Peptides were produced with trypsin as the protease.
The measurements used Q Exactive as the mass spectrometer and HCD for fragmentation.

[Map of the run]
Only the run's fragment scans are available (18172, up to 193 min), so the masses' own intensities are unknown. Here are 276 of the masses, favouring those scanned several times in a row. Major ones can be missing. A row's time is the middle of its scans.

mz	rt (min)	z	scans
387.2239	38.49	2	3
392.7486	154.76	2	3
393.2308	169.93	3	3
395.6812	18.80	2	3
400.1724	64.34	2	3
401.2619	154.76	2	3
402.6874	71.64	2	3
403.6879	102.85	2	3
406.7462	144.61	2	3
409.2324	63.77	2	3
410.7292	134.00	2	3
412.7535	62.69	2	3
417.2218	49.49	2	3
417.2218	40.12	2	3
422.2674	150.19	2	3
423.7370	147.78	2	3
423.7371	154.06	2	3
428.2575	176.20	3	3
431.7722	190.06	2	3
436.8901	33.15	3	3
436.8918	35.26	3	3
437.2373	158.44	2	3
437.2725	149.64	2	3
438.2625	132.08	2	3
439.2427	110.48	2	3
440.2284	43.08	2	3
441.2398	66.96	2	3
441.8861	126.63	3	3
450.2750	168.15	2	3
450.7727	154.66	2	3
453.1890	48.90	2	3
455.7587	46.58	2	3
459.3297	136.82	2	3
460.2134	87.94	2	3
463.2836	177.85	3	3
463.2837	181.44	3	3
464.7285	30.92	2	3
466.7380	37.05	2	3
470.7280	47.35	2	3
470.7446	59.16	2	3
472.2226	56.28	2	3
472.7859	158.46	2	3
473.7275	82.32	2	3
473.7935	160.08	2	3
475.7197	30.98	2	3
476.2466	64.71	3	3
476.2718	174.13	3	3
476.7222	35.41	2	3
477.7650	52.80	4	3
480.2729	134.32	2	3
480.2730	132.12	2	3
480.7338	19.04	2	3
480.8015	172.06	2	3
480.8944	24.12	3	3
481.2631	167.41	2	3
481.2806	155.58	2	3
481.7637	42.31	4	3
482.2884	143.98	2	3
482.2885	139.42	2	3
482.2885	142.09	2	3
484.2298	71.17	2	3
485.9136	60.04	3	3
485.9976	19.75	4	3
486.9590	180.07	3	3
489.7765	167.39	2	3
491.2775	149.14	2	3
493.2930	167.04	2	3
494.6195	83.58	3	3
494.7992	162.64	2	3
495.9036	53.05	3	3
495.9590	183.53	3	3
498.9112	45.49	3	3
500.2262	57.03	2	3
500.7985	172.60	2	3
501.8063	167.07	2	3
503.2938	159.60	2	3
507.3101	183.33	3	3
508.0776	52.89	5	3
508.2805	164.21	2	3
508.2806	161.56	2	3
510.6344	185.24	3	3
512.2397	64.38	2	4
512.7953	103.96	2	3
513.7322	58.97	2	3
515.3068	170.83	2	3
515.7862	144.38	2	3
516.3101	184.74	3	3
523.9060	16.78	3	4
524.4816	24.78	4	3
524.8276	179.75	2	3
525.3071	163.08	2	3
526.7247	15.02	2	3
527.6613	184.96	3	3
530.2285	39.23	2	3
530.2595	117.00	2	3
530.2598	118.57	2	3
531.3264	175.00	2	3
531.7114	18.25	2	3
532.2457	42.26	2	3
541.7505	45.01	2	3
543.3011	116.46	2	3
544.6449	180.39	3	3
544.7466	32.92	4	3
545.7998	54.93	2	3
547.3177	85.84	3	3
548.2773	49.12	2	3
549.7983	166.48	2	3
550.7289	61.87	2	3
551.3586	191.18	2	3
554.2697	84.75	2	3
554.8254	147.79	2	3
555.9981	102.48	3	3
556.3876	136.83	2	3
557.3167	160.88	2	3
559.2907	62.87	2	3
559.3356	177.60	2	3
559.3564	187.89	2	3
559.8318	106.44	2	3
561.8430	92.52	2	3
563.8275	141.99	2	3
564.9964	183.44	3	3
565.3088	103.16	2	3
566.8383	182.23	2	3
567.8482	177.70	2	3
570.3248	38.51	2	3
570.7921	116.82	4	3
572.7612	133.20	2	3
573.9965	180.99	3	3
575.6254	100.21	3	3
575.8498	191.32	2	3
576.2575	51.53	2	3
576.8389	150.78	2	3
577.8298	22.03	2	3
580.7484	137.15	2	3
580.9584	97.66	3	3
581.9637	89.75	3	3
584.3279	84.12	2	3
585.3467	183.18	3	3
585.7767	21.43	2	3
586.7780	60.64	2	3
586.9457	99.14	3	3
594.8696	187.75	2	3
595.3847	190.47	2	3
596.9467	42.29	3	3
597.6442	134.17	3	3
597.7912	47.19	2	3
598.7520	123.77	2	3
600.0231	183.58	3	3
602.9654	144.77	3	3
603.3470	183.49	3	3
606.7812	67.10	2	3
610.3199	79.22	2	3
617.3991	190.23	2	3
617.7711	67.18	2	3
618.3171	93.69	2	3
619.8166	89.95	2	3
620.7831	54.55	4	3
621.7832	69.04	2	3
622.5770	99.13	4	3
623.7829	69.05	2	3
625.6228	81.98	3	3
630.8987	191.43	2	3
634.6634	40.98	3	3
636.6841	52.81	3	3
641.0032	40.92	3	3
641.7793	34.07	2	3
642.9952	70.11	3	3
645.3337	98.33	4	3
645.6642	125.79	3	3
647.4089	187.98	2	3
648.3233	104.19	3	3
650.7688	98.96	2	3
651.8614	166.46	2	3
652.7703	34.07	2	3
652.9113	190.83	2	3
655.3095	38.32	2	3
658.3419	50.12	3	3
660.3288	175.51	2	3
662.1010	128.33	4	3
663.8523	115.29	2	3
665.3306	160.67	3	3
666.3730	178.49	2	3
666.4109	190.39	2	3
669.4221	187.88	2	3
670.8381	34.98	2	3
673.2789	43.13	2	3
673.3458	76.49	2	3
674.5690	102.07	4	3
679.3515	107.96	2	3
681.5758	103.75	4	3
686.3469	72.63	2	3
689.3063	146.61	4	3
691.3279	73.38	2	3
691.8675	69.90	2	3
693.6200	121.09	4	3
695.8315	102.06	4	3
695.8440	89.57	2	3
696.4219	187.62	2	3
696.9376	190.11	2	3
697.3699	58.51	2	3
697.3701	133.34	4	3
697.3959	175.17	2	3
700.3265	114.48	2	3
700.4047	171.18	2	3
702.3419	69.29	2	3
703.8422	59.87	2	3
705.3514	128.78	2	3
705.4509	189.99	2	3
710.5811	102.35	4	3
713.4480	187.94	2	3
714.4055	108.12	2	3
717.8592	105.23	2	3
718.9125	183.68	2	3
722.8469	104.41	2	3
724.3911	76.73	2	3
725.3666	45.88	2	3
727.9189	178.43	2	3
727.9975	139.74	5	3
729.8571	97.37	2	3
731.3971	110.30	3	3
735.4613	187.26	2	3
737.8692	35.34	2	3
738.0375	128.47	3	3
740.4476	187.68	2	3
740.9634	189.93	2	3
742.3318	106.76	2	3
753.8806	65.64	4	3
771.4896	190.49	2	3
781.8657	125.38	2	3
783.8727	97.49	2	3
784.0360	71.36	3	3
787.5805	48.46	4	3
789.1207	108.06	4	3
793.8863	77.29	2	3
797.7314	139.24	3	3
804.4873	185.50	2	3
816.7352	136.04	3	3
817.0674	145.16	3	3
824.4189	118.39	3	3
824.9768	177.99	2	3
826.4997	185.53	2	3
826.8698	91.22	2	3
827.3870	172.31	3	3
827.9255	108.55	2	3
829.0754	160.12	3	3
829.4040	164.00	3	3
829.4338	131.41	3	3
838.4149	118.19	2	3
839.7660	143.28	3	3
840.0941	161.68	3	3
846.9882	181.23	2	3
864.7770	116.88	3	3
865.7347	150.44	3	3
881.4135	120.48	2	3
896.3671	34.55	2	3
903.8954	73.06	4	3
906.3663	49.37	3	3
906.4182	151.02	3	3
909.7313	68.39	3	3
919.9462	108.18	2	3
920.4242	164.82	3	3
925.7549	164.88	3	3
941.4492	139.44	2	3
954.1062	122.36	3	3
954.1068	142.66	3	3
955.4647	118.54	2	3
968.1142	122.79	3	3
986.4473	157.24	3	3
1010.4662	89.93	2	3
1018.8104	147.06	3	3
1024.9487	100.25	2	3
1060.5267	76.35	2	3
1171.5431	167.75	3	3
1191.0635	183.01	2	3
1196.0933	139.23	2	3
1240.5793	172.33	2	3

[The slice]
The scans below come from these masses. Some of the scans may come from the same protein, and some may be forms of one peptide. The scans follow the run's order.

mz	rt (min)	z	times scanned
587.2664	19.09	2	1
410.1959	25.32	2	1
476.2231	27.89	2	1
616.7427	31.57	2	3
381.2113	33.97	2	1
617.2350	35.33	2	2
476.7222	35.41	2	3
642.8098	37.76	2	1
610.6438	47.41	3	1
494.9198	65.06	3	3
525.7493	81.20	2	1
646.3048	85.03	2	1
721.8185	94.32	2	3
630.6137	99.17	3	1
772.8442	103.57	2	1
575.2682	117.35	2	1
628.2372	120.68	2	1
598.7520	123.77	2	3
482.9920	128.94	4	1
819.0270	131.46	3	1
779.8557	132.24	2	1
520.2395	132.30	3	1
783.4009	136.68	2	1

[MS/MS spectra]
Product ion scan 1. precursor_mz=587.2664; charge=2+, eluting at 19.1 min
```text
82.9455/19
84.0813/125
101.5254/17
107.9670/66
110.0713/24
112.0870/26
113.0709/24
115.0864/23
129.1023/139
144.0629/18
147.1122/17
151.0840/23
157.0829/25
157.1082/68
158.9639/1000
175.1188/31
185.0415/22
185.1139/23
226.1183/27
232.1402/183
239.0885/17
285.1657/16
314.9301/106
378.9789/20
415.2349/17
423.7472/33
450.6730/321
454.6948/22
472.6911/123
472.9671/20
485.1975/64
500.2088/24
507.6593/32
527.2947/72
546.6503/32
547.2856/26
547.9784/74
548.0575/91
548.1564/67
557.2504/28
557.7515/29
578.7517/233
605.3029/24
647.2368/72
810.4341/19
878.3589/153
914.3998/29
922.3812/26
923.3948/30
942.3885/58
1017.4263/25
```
Fragment assignments:
precursor-NH3^2 578.7517
y2 232.1402
y5 647.2368
b4 527.2947
y1-H2O 157.1082
b7 942.3885
y1 175.1188
a7 914.3998
Imm-R-NH3 112.0870
y8 1017.4263
Imm-H 110.0713
b8^2 500.2088
b2 285.1657
Top hit: RQIEHC[+45.9877]EGR - 90%

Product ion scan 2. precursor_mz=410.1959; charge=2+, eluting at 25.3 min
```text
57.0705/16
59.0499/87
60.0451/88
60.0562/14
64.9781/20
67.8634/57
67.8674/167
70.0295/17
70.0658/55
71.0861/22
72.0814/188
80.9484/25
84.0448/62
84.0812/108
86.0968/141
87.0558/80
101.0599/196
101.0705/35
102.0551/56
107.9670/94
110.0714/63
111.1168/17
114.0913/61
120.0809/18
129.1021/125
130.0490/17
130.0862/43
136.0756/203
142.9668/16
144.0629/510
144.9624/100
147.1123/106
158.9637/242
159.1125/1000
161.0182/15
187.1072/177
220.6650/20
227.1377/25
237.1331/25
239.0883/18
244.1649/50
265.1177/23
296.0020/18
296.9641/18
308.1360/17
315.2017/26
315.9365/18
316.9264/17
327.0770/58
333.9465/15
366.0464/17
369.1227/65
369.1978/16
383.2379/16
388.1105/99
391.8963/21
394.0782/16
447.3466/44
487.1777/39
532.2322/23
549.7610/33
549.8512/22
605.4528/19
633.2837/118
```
Fragment assignments:
a2 159.1125
Imm-V 72.0814
b2 187.1072
y1-H2O 129.1021
y5 633.2837
Imm-K-NH3 84.0812
y1 147.1123
internal TC[+45.9877]H 388.1105
a1 60.0451
Imm-H 110.0714
y1-NH3 130.0862
internal VTC[+45.9877]H 487.1777
y4 532.2322
y5-H2O^2 308.1360
y3 383.2379
Top hit: SVTC[+45.9877]HVK - 90%

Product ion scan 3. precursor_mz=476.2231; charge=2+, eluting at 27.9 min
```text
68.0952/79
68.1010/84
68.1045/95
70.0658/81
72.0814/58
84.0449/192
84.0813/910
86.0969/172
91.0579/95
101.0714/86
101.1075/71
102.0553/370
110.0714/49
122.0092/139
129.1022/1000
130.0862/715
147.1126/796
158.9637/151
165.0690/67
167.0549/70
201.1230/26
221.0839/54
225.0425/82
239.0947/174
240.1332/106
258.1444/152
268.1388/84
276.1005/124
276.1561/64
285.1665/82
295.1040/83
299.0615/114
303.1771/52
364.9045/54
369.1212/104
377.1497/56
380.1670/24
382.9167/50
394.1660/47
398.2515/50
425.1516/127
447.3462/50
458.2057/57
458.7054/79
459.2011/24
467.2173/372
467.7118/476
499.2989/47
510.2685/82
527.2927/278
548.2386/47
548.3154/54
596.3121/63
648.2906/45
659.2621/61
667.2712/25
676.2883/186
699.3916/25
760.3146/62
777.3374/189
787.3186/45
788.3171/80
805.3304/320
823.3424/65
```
Fragment assignments:
y1-H2O 129.1022
Imm-K-NH3 84.0813
y1 147.1126
y1-NH3 130.0862
precursor-NH3^2 467.7118
precursor-H2O^2 467.2173
Imm-E 102.0553
b6 805.3304
b4 527.2927
Imm-E-H2O 84.0449
a6 777.3374
b5 676.2883
Imm-L/I 86.0969
y2-H2O 258.1444
y3 425.1516
a1 101.0714
b2-NH3 268.1388
b4-NH3 510.2685
b2 285.1665
Imm-K 101.1075
y2 276.1561
b5-NH3 659.2621
b3 398.2515
b6-H2O^2 394.1660
a4 499.2989
b6-H2O 787.3186
a5 648.2906
y5 667.2712
Top hit: QRLEC[+45.9877]EK - 90%

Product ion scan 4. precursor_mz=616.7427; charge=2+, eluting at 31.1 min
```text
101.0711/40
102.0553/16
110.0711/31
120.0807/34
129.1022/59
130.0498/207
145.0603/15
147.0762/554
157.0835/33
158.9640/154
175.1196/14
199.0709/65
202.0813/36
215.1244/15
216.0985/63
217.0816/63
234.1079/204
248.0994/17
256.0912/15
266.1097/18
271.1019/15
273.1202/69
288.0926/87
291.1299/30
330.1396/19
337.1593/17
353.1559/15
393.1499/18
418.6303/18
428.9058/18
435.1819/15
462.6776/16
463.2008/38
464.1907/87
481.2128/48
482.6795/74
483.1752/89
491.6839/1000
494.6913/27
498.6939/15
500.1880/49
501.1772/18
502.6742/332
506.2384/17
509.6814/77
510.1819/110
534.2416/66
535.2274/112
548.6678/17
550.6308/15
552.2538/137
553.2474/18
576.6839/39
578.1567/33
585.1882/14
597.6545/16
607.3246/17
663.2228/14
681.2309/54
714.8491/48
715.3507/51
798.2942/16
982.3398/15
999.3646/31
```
Fragment assignments:
b11-NH3^2 491.6839
y1 147.0762
y1-NH3 130.0498
y2 234.1079
b6 552.2538
b6-NH3 535.2274
b5-NH3 464.1907
y3-H2O 273.1202
b6-H2O 534.2416
b2-NH3 199.0709
y2-NH3 217.0816
b2 216.0985
y7 681.2309
b11^2 500.1880
b5 481.2128
a1 101.0711
b5-H2O 463.2008
internal SGG 202.0813
b11 999.3646
Imm-H 110.0711
y3 291.1299
y4-H2O 330.1396
b4-NH3 393.1499
internal HGAA 337.1593
b10-H2O^2 462.6776
b8 798.2942
internal SG 145.0603
y5 435.1819
b3 353.1559
b11-NH3 982.3398
y7-H2O 663.2228
Top hit: QSHGAAPC[+45.9877]SGGSQ - 90%

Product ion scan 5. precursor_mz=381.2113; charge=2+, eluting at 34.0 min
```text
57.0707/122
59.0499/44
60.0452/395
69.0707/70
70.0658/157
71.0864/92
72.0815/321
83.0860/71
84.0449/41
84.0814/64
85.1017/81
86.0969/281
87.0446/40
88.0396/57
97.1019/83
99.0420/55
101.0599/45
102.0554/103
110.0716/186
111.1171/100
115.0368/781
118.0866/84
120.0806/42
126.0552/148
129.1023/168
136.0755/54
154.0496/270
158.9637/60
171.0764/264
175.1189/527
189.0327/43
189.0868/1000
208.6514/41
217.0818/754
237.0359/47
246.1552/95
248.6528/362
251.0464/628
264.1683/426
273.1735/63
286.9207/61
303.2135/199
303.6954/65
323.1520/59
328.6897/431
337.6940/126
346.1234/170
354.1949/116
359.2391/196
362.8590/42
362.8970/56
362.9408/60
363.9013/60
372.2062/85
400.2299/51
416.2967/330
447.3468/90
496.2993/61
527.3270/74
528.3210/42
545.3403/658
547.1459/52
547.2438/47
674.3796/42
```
Fragment assignments:
b2 189.0868
y1 175.1189
y6-H2O^2 328.6897
a1 60.0452
Imm-V 72.0815
Imm-L/I 86.0969
b2-H2O 171.0764
y3 359.2391
y6^2 337.6940
y2 246.1552
precursor-H2O^2 372.2062
Imm-D 88.0396
y6 674.3796
Top hit: STVDLAR - 70%

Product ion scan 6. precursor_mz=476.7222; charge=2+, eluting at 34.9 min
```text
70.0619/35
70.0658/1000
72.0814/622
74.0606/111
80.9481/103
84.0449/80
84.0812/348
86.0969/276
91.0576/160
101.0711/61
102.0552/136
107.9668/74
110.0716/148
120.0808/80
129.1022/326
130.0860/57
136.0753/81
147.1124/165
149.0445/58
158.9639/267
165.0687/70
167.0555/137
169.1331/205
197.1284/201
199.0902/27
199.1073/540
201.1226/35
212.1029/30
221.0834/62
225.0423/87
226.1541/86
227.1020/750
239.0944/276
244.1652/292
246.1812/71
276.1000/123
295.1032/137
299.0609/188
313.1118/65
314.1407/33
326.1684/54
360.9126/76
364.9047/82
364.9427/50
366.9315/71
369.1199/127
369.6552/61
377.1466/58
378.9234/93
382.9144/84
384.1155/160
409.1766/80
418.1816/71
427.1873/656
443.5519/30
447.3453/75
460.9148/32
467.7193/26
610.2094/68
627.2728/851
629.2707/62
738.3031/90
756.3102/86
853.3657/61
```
Fragment assignments:
Imm-P 70.0658
y5 627.2728
internal PE 227.1020
y7^2 427.1873
Imm-V 72.0814
internal PE-CO 199.1073
Imm-K-NH3 84.0812
y1-H2O 129.1022
y2 244.1652
a2 169.1331
b2 197.1284
y1 147.1124
internal PC[+45.9877]H 384.1155
Imm-H 110.0716
Imm-E 102.0552
y6-H2O 738.3031
y2-H2O 226.1541
y6 756.3102
Imm-E-H2O 84.0449
y7-H2O^2 418.1816
internal PEPC[+45.9877]H 610.2094
y7 853.3657
y6-H2O^2 369.6552
y1-NH3 130.0860
b3 326.1684
y5^2 314.1407
precursor-H2O^2 467.7193
Top hit: VPEPC[+45.9877]HPK - 90%

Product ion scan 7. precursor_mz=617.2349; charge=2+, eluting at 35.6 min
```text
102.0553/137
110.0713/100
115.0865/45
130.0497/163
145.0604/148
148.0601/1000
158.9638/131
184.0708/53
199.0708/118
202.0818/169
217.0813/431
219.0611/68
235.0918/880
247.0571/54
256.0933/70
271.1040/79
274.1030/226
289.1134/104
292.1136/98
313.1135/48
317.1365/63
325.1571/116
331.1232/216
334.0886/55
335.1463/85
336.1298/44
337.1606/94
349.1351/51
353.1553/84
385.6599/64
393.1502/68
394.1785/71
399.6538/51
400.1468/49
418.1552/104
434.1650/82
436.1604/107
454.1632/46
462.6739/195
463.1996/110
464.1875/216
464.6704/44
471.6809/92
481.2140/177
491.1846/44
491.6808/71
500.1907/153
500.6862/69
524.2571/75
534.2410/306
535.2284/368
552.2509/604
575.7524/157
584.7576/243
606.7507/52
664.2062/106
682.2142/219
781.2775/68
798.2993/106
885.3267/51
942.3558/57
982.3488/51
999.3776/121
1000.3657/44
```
Compared with scan 4, the neutral mass is about 0.98 Da heavier. Shared peaks include scan 4's b3, b5, b6, b8, b11 and b11^2. Shifted by that mass: scan 4's y1 to 148.0601, y2 to 235.0918, y3 to 292.1136, y7 to 682.2142.
Fragment assignments:
y1 148.0601
y2 235.0918
b6 552.2509
y2-H2O 217.0813
b6-NH3 535.2284
b6-H2O 534.2410
y3-H2O 274.1030
y7 682.2142
y4-H2O 331.1232
b5-NH3 464.1875
b10-H2O^2 462.6739
b5 481.2140
internal SGG 202.0818
y1-H2O 130.0497
b11^2 500.1907
internal SG 145.0604
b11 999.3776
b2-NH3 199.0708
b7^2 325.1571
b5-H2O 463.1996
y7-H2O 664.2062
b8 798.2993
internal SGGS 289.1134
y5-H2O 418.1552
Imm-H 110.0713
y3 292.1136
internal HGAA 337.1606
b10^2 471.6809
b3-H2O 335.1463
b3 353.1553
b9-H2O^2 434.1650
a6 524.2571
b11-NH3^2 491.6808
y11-H2O^2 500.6862
internal PC[+45.9877]-CO 219.0611
b4-NH3 393.1502
b8-NH3 781.2775
b10 942.3558
internal PC[+45.9877]S 334.0886
internal PC[+45.9877] 247.0571
internal SGG-H2O 184.0708
b8^2 399.6538
b9 885.3267
b11-NH3 982.3488
y4 349.1351
b3-NH3 336.1298
b11-H2O^2 491.1846
y11-H2O 1000.3657
Top hit: QSHGAAPC[+45.9877]SGGSQ[+0.9840] - 90%

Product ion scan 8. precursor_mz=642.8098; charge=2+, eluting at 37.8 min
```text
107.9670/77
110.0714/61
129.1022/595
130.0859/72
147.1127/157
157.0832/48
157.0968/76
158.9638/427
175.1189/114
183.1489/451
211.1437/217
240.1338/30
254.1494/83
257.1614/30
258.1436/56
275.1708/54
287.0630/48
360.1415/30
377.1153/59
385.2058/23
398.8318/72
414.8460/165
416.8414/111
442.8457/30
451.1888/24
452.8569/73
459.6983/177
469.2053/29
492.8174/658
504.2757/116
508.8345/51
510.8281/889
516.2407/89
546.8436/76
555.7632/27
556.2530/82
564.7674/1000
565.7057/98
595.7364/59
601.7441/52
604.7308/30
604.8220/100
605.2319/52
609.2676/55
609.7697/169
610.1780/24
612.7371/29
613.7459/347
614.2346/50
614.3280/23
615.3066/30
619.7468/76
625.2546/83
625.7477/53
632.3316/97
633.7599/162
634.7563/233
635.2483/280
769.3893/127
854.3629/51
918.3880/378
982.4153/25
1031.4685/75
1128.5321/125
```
Fragment assignments:
y9^2 564.7674
a2 129.1022
y7 918.3880
y7^2 459.6983
y1 147.1127
y6 769.3893
y9 1128.5321
y4 504.2757
y5 632.3316
b3 254.1494
internal PIC[+45.9877]HQ 625.2546
y9-NH3^2 556.2530
b2 157.0968
y8 1031.4685
y1-NH3 130.0859
Imm-H 110.0714
y2-NH3 258.1436
y2 275.1708
y2-H2O 257.1614
y5-NH3 615.3066
internal PIC[+45.9877] 360.1415
y9-H2O^2 555.7632
y7-NH3^2 451.1888
y5-H2O 614.3280
y6^2 385.2058
Top hit: GVPIC[+45.9877]HQTQQK - 90%

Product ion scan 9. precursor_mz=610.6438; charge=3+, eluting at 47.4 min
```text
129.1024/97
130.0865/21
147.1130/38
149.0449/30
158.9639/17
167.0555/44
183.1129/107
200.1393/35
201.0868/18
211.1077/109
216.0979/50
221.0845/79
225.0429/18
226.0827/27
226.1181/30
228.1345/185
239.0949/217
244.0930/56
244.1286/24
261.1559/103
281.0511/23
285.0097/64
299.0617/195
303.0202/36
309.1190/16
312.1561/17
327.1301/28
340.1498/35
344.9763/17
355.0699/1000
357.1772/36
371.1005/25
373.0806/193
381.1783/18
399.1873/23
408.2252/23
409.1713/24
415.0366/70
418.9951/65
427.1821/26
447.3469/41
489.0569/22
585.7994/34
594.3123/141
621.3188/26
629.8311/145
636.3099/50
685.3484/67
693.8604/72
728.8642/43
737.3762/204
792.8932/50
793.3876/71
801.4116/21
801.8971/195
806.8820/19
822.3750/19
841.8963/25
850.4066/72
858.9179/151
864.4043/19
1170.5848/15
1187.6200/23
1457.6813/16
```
Fragment assignments:
b2 228.1345
b2-NH3 211.1077
y2 261.1559
y1-H2O 129.1024
y14-NH3^2 M+1 793.3876
y14-NH3^2 792.8932
y1 147.1130
a2 200.1393
y10^2 585.7994
b15^2 841.8963
y2-NH3 244.1286
y14^2 801.4116
y1-NH3 130.0865
y10 1170.5848
Top hit: QVSNMVAKNAEMHKNK with an M+1 precursor - 35%

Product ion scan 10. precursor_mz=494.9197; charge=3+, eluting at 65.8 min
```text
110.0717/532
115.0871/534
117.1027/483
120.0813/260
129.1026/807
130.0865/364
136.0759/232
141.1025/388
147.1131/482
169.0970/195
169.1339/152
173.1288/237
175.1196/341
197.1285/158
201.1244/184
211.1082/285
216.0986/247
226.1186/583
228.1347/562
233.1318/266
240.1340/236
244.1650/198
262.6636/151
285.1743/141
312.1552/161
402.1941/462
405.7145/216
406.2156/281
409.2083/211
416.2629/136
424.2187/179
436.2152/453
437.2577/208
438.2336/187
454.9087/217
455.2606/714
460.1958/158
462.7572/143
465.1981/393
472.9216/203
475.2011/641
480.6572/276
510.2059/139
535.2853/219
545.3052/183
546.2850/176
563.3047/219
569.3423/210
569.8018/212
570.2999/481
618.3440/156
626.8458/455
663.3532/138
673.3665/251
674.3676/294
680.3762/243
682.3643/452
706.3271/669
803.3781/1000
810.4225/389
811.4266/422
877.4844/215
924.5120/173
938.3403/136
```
Fragment assignments:
y7 803.3781
y1-H2O 129.1026
b4 455.2606
y6 706.3271
b4^2 228.1347
y1 147.1131
y7^2 402.1941
y1-NH3 130.0865
b6 680.3762
b2-NH3 240.1340
b5-NH3 535.2853
internal PPVD 409.2083
b3-NH3^2 169.0970
b4-NH3 438.2336
internal QPTP 424.2187
internal PVD 312.1552
y4 510.2059
b6-NH3 663.3532
Top hit: KQPTPQPPVDC[+45.9877]VK - 90%
Looks chimeric with: VQISQLHQEIQR (3+), giving y1 175.1196, y3 416.2629, y4 545.3052, y5 673.3665, y6 810.4225

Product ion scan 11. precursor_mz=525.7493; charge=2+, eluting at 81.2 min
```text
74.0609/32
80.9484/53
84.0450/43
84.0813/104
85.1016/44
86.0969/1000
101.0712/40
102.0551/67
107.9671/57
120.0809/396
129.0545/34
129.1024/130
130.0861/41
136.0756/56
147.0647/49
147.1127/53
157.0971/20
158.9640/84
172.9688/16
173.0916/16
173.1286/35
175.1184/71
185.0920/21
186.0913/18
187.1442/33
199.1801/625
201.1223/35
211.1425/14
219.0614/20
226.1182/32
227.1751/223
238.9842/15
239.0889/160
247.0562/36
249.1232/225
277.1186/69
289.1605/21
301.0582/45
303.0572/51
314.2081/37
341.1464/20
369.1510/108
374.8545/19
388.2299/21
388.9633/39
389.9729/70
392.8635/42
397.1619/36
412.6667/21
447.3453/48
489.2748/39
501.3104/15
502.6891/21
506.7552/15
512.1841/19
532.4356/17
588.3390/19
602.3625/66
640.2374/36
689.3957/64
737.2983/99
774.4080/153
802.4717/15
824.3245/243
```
Fragment assignments:
Imm-L/I 86.0969
a2 199.1801
y7 824.3245
b2 227.1751
y1-H2O 129.1024
y6^2 369.1510
Imm-K-NH3 84.0813
y6 737.2983
y1 147.1127
Imm-Q-NH3 84.0450
y1-NH3 130.0861
Imm-Q 101.0712
b3 314.2081
y5 640.2374
y3 397.1619
internal IS-CO 173.1286
internal IS 201.1223
internal PQ 226.1182
Imm-T 74.0609
y7^2 412.6667
internal SP 185.0920
internal PQD 341.1464
internal SP-CO 157.0971
y4 512.1841
Top hit: LISPQDC[+45.9877]TK - 90%

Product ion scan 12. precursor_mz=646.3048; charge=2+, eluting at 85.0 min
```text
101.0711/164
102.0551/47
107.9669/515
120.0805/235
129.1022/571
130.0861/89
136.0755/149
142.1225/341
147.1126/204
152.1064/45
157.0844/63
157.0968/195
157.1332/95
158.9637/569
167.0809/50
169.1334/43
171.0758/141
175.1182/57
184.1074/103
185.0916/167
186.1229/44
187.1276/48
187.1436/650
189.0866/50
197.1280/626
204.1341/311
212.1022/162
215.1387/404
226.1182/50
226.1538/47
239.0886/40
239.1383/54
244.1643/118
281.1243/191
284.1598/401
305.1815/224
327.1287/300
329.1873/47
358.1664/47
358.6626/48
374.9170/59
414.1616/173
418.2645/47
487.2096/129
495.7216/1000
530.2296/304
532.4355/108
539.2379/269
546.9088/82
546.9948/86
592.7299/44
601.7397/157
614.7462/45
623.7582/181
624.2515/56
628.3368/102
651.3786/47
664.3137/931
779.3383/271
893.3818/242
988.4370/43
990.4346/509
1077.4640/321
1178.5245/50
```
Fragment assignments:
y9^2 495.7216
y6 664.3137
a2 187.1436
b2-H2O 197.1280
y1-H2O 129.1022
y9 990.4346
b2 215.1387
b3-H2O 284.1598
y10 1077.4640
y2 204.1341
y10-H2O^2 530.2296
internal PND 327.1287
y7 779.3383
y10^2 539.2379
y8 893.3818
y3 305.1815
y1 147.1126
internal SP-CO 157.0968
internal SPND 414.1616
internal SP 185.0916
internal PN 212.1022
internal TS-H2O 171.0758
y9-NH3^2 487.2096
internal PN-CO 184.1074
y1-NH3 130.0861
internal TS 189.0866
y11 1178.5245
internal SP-H2O 167.0809
y4 418.2645
y2-H2O 186.1229
Top hit: ITSPNDPC[+45.9877]LTGK - 90%

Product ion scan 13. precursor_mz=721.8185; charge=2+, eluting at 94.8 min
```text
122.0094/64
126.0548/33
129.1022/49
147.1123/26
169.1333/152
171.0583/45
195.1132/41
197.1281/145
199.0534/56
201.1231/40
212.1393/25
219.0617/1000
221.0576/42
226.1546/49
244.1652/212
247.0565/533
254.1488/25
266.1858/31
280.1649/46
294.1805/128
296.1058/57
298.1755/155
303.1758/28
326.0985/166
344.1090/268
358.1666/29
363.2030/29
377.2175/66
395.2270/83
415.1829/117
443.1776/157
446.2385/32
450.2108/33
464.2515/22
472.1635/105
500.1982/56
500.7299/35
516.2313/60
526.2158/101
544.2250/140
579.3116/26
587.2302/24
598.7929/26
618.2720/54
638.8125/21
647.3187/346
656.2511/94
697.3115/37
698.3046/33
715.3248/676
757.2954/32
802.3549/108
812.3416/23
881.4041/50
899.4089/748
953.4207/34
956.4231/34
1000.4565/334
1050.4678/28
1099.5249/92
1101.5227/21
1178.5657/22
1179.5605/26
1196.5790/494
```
Fragment assignments:
a2 219.0617
y8 899.4089
y6 715.3248
b2 247.0565
y11 1196.5790
y12^2 647.3187
y9 1000.4565
b3 344.1090
y2 244.1652
b3-H2O 326.0985
b4 443.1776
internal PVT 298.1755
internal PV-CO 169.1333
internal PV 197.1281
b5 544.2250
internal PPV 294.1805
a4 415.1829
y7 802.3549
internal PPC[+45.9877]Q 472.1635
b5-H2O 526.2158
internal PSPPC[+45.9877]Q 656.2511
y10 1099.5249
internal PPVT 395.2270
a1 122.0094
a5 516.2313
y5 618.2720
y8-H2O 881.4041
y1-H2O 129.1022
y2-H2O 226.1546
internal PVT-H2O 280.1649
internal PP 195.1132
internal VT 201.1231
y9^2 500.7299
y6-NH3 698.3046
y8^2 450.2108
y6^2 358.1666
y11-NH3 1179.5605
internal PPVTPS 579.3116
y11^2 598.7929
y1 147.1123
y11-H2O 1178.5657
Top hit: C[+45.9877]PPVTPSPPC[+45.9877]QPK - 90%

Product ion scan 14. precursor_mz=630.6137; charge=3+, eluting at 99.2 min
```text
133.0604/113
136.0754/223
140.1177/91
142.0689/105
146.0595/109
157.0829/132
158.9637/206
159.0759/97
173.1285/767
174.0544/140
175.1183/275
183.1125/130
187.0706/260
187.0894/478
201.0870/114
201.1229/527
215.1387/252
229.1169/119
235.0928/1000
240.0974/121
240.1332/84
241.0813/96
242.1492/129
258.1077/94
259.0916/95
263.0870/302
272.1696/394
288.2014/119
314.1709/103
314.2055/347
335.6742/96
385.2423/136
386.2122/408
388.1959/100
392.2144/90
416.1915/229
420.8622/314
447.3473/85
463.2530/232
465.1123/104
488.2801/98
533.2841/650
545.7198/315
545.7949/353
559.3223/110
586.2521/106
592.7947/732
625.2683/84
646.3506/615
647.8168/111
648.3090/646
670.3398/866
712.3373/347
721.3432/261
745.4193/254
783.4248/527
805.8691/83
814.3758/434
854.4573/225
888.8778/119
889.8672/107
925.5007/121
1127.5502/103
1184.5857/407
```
Fragment assignments:
a2 235.0928
y5 670.3398
y11^2 592.7947
y4 533.2841
y12-NH3^2 648.3090
y6 783.4248
y15^2 814.3758
y3 386.2122
y11 1184.5857
y2 272.1696
y13-H2O^2 712.3373
b2 263.0870
y1 175.1183
y13^2 721.3432
internal GE 187.0706
y8^2 463.2530
y7 854.4573
internal EQ-H2O 240.0974
y8 925.5007
y16^2 888.8778
y12-H2O^2 647.8168
internal C[+45.9877]GEE 465.1123
y10 1127.5502
internal GE-CO 159.0759
y5^2 335.6742
internal EE-H2O 241.0813
internal EE 259.0916
internal EQ 258.1077
y6^2 392.2144
y15-NH3^2 805.8691
Top hit: LC[+45.9877]GEEQGSDAALHFNPR - 90%

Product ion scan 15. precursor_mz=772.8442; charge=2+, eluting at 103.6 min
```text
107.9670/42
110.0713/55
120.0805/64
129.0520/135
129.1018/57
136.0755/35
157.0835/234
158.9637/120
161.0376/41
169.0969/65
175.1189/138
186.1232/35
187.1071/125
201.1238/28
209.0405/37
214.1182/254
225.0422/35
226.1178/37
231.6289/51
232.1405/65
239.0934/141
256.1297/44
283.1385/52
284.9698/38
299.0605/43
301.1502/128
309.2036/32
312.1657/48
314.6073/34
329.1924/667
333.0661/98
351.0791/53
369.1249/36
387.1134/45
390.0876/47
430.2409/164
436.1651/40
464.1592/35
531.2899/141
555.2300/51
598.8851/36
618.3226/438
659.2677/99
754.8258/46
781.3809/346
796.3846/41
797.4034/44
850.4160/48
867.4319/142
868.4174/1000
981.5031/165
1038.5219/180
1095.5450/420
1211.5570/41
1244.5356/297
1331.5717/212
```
Fragment assignments:
y8 868.4174
y3 329.1924
y6 618.3226
y11 1095.5450
y7 781.3809
y12 1244.5356
b3 214.1182
y13 1331.5717
y10 1038.5219
y9 981.5031
y4 430.2409
y5 531.2899
y1 175.1189
b4 301.1502
internal VS 187.1071
b8-H2O 659.2677
internal VS-H2O 169.0969
y2 232.1405
internal SC[+45.9877]GG 351.0791
b4-H2O 283.1385
y8-H2O 850.4160
y3-NH3 312.1657
internal TPG 256.1297
Imm-Y 136.0755
a3 186.1232
internal LS 201.1238
Top hit: GGVSC[+45.9877]GGLSYSTTPGR - 90%

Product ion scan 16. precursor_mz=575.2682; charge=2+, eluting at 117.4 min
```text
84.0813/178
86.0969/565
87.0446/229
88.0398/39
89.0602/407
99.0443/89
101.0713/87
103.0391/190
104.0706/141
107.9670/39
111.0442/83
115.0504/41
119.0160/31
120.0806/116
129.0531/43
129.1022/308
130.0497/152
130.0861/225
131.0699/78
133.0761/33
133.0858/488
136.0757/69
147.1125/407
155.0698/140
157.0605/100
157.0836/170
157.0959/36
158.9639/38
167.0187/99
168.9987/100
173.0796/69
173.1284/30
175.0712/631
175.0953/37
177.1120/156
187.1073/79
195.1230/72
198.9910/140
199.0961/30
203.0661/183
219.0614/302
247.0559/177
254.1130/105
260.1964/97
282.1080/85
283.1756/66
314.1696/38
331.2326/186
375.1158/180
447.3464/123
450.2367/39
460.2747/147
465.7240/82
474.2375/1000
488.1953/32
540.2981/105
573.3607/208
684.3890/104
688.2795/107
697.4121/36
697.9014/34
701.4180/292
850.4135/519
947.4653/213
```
Fragment assignments:
y8^2 474.2375
a2 175.0712
Imm-L/I 86.0969
y7 850.4135
y1 147.1125
y1-H2O 129.1022
internal PC[+45.9877]-CO 219.0614
y6 701.4180
y1-NH3 130.0861
y8 947.4653
y5 573.3607
y3 331.2326
b2 203.0661
internal PC[+45.9877]Q 375.1158
Imm-K-NH3 84.0813
internal PC[+45.9877] 247.0559
y4 460.2747
internal PC[+45.9877]QLEA 688.2795
y6-NH3 684.3890
y2 260.1964
Imm-Q 101.0713
b3-H2O 282.1080
y8-NH3^2 465.7240
a1 88.0398
internal LEA 314.1696
internal PC[+45.9877]QL 488.1953
Top hit: DSPC[+45.9877]QLEALK - 90%

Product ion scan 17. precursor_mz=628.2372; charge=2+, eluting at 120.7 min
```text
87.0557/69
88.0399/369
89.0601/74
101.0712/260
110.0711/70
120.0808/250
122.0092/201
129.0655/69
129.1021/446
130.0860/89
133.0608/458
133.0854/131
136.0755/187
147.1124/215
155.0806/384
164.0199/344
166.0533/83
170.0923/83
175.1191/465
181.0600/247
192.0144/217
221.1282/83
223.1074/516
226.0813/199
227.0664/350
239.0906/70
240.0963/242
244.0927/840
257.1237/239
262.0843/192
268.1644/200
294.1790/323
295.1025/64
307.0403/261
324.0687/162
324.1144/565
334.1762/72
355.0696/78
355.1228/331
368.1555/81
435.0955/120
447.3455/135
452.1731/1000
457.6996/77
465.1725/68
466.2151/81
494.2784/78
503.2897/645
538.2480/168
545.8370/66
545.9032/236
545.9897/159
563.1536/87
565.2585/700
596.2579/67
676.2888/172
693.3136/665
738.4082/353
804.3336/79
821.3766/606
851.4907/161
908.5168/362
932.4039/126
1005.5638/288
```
Fragment assignments:
y3 452.1731
y4 565.2585
y5 693.3136
y6 821.3766
y2 324.1144
y1 175.1191
Imm-D 88.0399
a1 164.0199
b2 307.0403
Imm-Q 101.0712
b1 192.0144
y5-NH3 676.2888
y7-NH3 932.4039
b3 435.0955
b4 563.1536
y6-NH3 804.3336
Top hit: [+42.0106]-C[+45.9877]DQQQIQC[+45.9877]R - 90%

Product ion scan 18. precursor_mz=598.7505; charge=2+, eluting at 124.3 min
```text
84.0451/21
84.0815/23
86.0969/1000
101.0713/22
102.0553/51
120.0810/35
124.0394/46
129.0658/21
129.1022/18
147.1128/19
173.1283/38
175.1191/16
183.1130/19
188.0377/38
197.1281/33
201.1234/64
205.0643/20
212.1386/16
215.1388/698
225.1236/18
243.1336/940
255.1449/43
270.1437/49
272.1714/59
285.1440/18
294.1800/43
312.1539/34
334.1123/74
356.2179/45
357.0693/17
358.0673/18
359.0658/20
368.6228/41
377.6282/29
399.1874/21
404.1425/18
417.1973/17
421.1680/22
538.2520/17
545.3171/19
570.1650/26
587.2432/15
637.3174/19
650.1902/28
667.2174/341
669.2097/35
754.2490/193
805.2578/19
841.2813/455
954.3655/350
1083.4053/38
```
Fragment assignments:
Imm-L/I 86.0969
b2 243.1336
a2 215.1388
y7 841.2813
y8 954.3655
y5 667.2174
y6 754.2490
y5^2 334.1123
internal IS 201.1234
y2 272.1714
Imm-E 102.0553
b3 356.2179
y2-NH3 255.1449
y6-H2O^2 368.6228
y9 1083.4053
internal IS-CO 173.1283
y6^2 377.6282
y5-NH3 650.1902
y4 570.1650
y3 421.1680
Imm-E-H2O 84.0451
internal IS-H2O 183.1130
y3-NH3 404.1425
b2-H2O 225.1236
internal EISS 417.1973
y1 175.1191
Top hit: IEISSPC[+45.9877]C[+45.9877]PR - 90%

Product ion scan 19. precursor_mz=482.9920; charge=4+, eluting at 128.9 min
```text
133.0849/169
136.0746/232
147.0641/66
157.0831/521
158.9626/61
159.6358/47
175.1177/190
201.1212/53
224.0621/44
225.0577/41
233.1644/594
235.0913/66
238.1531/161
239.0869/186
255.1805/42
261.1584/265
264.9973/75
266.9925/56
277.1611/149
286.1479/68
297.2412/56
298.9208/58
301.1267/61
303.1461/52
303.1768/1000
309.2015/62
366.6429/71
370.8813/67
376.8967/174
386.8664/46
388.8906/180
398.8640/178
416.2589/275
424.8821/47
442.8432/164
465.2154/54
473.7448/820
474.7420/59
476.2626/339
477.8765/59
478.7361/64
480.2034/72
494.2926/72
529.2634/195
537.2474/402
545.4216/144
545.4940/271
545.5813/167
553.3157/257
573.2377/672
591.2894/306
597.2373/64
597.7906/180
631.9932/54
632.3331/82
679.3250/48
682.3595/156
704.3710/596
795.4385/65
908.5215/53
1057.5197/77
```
Fragment assignments:
y2 303.1768
y3 416.2589
y4 553.3157
Imm-Y 136.0746
y8^2 529.2634
y1 175.1177
y9^2 597.7906
y9^3 398.8640
y5 682.3595
y4^2 277.1611
y8 1057.5197
y2-NH3 286.1479
y6 795.4385
precursor-NH3^4 478.7361
y7 908.5215
y10^2 679.3250
Top hit: KNTDLYHC[+45.9877]LLEHLQR - 90%

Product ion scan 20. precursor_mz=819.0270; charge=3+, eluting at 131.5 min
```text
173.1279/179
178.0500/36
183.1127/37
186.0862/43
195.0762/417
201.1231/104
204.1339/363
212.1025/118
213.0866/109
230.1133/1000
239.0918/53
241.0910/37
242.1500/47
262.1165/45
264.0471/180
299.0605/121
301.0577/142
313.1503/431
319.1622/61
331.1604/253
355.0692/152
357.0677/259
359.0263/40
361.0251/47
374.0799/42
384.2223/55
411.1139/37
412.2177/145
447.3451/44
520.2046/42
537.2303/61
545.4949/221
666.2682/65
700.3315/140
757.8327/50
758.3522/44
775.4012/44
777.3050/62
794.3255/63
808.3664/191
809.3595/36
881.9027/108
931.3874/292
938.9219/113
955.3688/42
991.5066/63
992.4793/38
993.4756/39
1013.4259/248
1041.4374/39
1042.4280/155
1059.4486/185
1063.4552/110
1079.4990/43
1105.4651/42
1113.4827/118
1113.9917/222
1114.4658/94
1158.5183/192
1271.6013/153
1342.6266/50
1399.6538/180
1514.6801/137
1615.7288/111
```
Fragment assignments:
b2 230.1133
b3-H2O 313.1503
y2 204.1339
y7 931.3874
b3 331.1604
y17^2 1013.4259
y19^2 M+1 1113.9917
y9 1158.5183
y14^2 808.3664
y8 1059.4486
y12 1399.6538
internal C[+45.9877]N 264.0471
internal TV-CO 173.1279
y8-NH3 1042.4280
y10 1271.6013
b4-H2O 412.2177
y12^2 700.3315
y13 1514.6801
b2-H2O 212.1025
y19^2 1113.4827
y16^2 938.9219
y14 1615.7288
b2-NH3 213.0866
y15^2 881.9027
internal TV 201.1231
y5 666.2682
y6 794.3255
y6-NH3 777.3050
y3 319.1622
y4 537.2303
y11 1342.6266
y13^2 757.8327
internal GAL 242.1500
internal NF 262.1165
y4-NH3 520.2046
y8-H2O 1041.4374
internal TV-H2O 183.1127
internal C[+45.9877]NF 411.1139
Top hit: TQTVC[+45.9877]NFTDGALVQHQEW[+31.9898]DGK - 40%

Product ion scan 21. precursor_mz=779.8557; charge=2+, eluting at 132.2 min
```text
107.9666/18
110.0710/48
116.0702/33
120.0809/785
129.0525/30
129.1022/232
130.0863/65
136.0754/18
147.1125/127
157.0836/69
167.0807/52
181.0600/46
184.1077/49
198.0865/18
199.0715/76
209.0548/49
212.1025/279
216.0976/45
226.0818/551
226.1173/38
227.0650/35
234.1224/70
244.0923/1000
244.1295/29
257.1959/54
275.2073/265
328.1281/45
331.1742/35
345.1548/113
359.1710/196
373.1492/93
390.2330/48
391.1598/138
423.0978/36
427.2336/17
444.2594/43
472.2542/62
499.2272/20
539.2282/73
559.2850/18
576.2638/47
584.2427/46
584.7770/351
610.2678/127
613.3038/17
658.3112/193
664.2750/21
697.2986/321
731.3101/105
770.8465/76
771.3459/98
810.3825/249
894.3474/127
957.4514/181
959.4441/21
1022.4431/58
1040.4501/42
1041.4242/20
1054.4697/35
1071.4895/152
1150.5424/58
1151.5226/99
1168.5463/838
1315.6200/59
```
Fragment assignments:
b2 244.0923
y10 1168.5463
Imm-F 120.0809
b2-H2O 226.0818
y10^2 584.7770
y6 697.2986
internal PN 212.1025
y2 275.2073
y7 810.3825
y1-H2O 129.1022
internal NFP 359.1710
y11^2 658.3112
y8 957.4514
y9 1071.4895
b3 391.1598
y1 147.1125
y5 610.2678
b6-H2O 731.3101
y10-NH3 1151.5226
precursor-NH3^2 771.3459
b3-H2O 373.1492
precursor-H2O^2 770.8465
y4 539.2282
y1-NH3 130.0863
internal PNFL 472.2542
y11 1315.6200
y10-H2O 1150.5424
y2-H2O 257.1959
internal PN-CO 184.1077
y3 390.2330
y10-NH3^2 576.2638
b5-H2O 584.2427
a2 216.0976
internal SAC[+45.9877]D 423.0978
y9-NH3 1054.4697
b2-NH3 227.0650
internal DK 244.1295
internal PNFLS 559.2850
Top hit: ENFPNFLSAC[+45.9877]DKK - 90%

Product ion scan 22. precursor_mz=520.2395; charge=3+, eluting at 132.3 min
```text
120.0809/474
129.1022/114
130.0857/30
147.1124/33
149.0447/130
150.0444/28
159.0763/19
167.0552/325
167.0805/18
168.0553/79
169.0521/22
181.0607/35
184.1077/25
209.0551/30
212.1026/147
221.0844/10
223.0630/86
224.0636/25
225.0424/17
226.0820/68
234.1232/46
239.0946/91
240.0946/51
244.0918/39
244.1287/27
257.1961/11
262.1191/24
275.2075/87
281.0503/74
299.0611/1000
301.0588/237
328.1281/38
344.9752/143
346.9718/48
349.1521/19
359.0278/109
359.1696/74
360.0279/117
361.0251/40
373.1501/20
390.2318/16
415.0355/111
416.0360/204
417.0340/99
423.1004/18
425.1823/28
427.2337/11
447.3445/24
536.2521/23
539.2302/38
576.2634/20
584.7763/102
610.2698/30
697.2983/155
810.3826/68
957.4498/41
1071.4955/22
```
Same neutral mass as scan 21, at another charge and at about the same time. Shared peaks include that scan's y3, y4, y5, y6, y7, y8, y9 and y10^2.
Fragment assignments:
Imm-F 120.0809
y6 697.2983
y1-H2O 129.1022
y10^2 584.7763
y2 275.2075
internal NFP 359.1696
b2-H2O 226.0820
y7 810.3826
y8 957.4498
b2 244.0918
y4 539.2302
y1 147.1124
y5 610.2698
y1-NH3 130.0857
y9^2 536.2521
y9 1071.4955
y10-NH3^2 576.2634
b3-H2O 373.1501
y6^2 349.1521
internal SAC[+45.9877]D 423.1004
y3 390.2318
y2-H2O 257.1961
Top hit: ENFPNFLSAC[+45.9877]DKK - 90%

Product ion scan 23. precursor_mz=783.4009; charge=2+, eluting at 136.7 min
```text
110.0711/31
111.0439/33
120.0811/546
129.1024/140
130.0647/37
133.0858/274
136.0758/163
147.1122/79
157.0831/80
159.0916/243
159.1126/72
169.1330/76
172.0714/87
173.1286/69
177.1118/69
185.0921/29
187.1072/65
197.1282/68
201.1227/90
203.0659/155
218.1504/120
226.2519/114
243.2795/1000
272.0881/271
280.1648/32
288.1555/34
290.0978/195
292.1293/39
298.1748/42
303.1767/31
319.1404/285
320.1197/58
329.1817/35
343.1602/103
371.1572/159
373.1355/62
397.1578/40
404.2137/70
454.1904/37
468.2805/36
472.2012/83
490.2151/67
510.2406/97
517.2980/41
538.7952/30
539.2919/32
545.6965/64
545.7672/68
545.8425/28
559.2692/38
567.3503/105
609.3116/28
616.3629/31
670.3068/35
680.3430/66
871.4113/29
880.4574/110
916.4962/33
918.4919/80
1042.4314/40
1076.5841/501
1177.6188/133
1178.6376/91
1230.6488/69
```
Fragment assignments:
y10 1076.5841
b3-H2O 272.0881
b3 290.0978
b4-H2O 371.1572
b2 203.0659
y1-H2O 129.1024
y11 1177.6188
y8 880.4574
internal PVTVAV 567.3503
y4 510.2406
b5-H2O 472.2012
y1 147.1122
b5 490.2151
y6 680.3430
internal VTP 298.1748
y3 397.1578
internal PVTVA 468.2805
internal SVT 288.1555
y10^2 M+1 539.2919
internal VTP-H2O 280.1648
y10^2 538.7952
y5 609.3116
Top hit: SDSVTPVTVAVITC[+45.9877]K - 90%

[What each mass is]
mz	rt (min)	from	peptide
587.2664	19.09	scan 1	RQIEHC[+45.9877]EGR
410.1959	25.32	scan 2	SVTC[+45.9877]HVK
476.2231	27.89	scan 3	QRLEC[+45.9877]EK
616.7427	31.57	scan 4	QSHGAAPC[+45.9877]SGGSQ
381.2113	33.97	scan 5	STVDLAR (uncertain)
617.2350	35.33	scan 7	QSHGAAPC[+45.9877]SGGSQ[+0.9840]
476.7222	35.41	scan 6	VPEPC[+45.9877]HPK
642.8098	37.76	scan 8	GVPIC[+45.9877]HQTQQK
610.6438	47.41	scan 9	QVSNMVAKNAEMHKNK with an M+1 precursor (only a guess)
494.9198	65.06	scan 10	KQPTPQPPVDC[+45.9877]VK
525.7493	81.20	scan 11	LISPQDC[+45.9877]TK
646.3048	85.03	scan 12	ITSPNDPC[+45.9877]LTGK
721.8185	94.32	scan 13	C[+45.9877]PPVTPSPPC[+45.9877]QPK
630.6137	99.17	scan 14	LC[+45.9877]GEEQGSDAALHFNPR
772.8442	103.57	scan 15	GGVSC[+45.9877]GGLSYSTTPGR
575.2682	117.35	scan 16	DSPC[+45.9877]QLEALK
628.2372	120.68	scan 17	[+42.0106]-C[+45.9877]DQQQIQC[+45.9877]R
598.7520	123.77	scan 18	IEISSPC[+45.9877]C[+45.9877]PR
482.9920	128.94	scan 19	KNTDLYHC[+45.9877]LLEHLQR
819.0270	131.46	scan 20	TQTVC[+45.9877]NFTDGALVQHQEW[+31.9898]DGK (only a guess)
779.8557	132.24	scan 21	ENFPNFLSAC[+45.9877]DKK
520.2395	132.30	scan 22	ENFPNFLSAC[+45.9877]DKK
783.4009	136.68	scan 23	SDSVTPVTVAVITC[+45.9877]K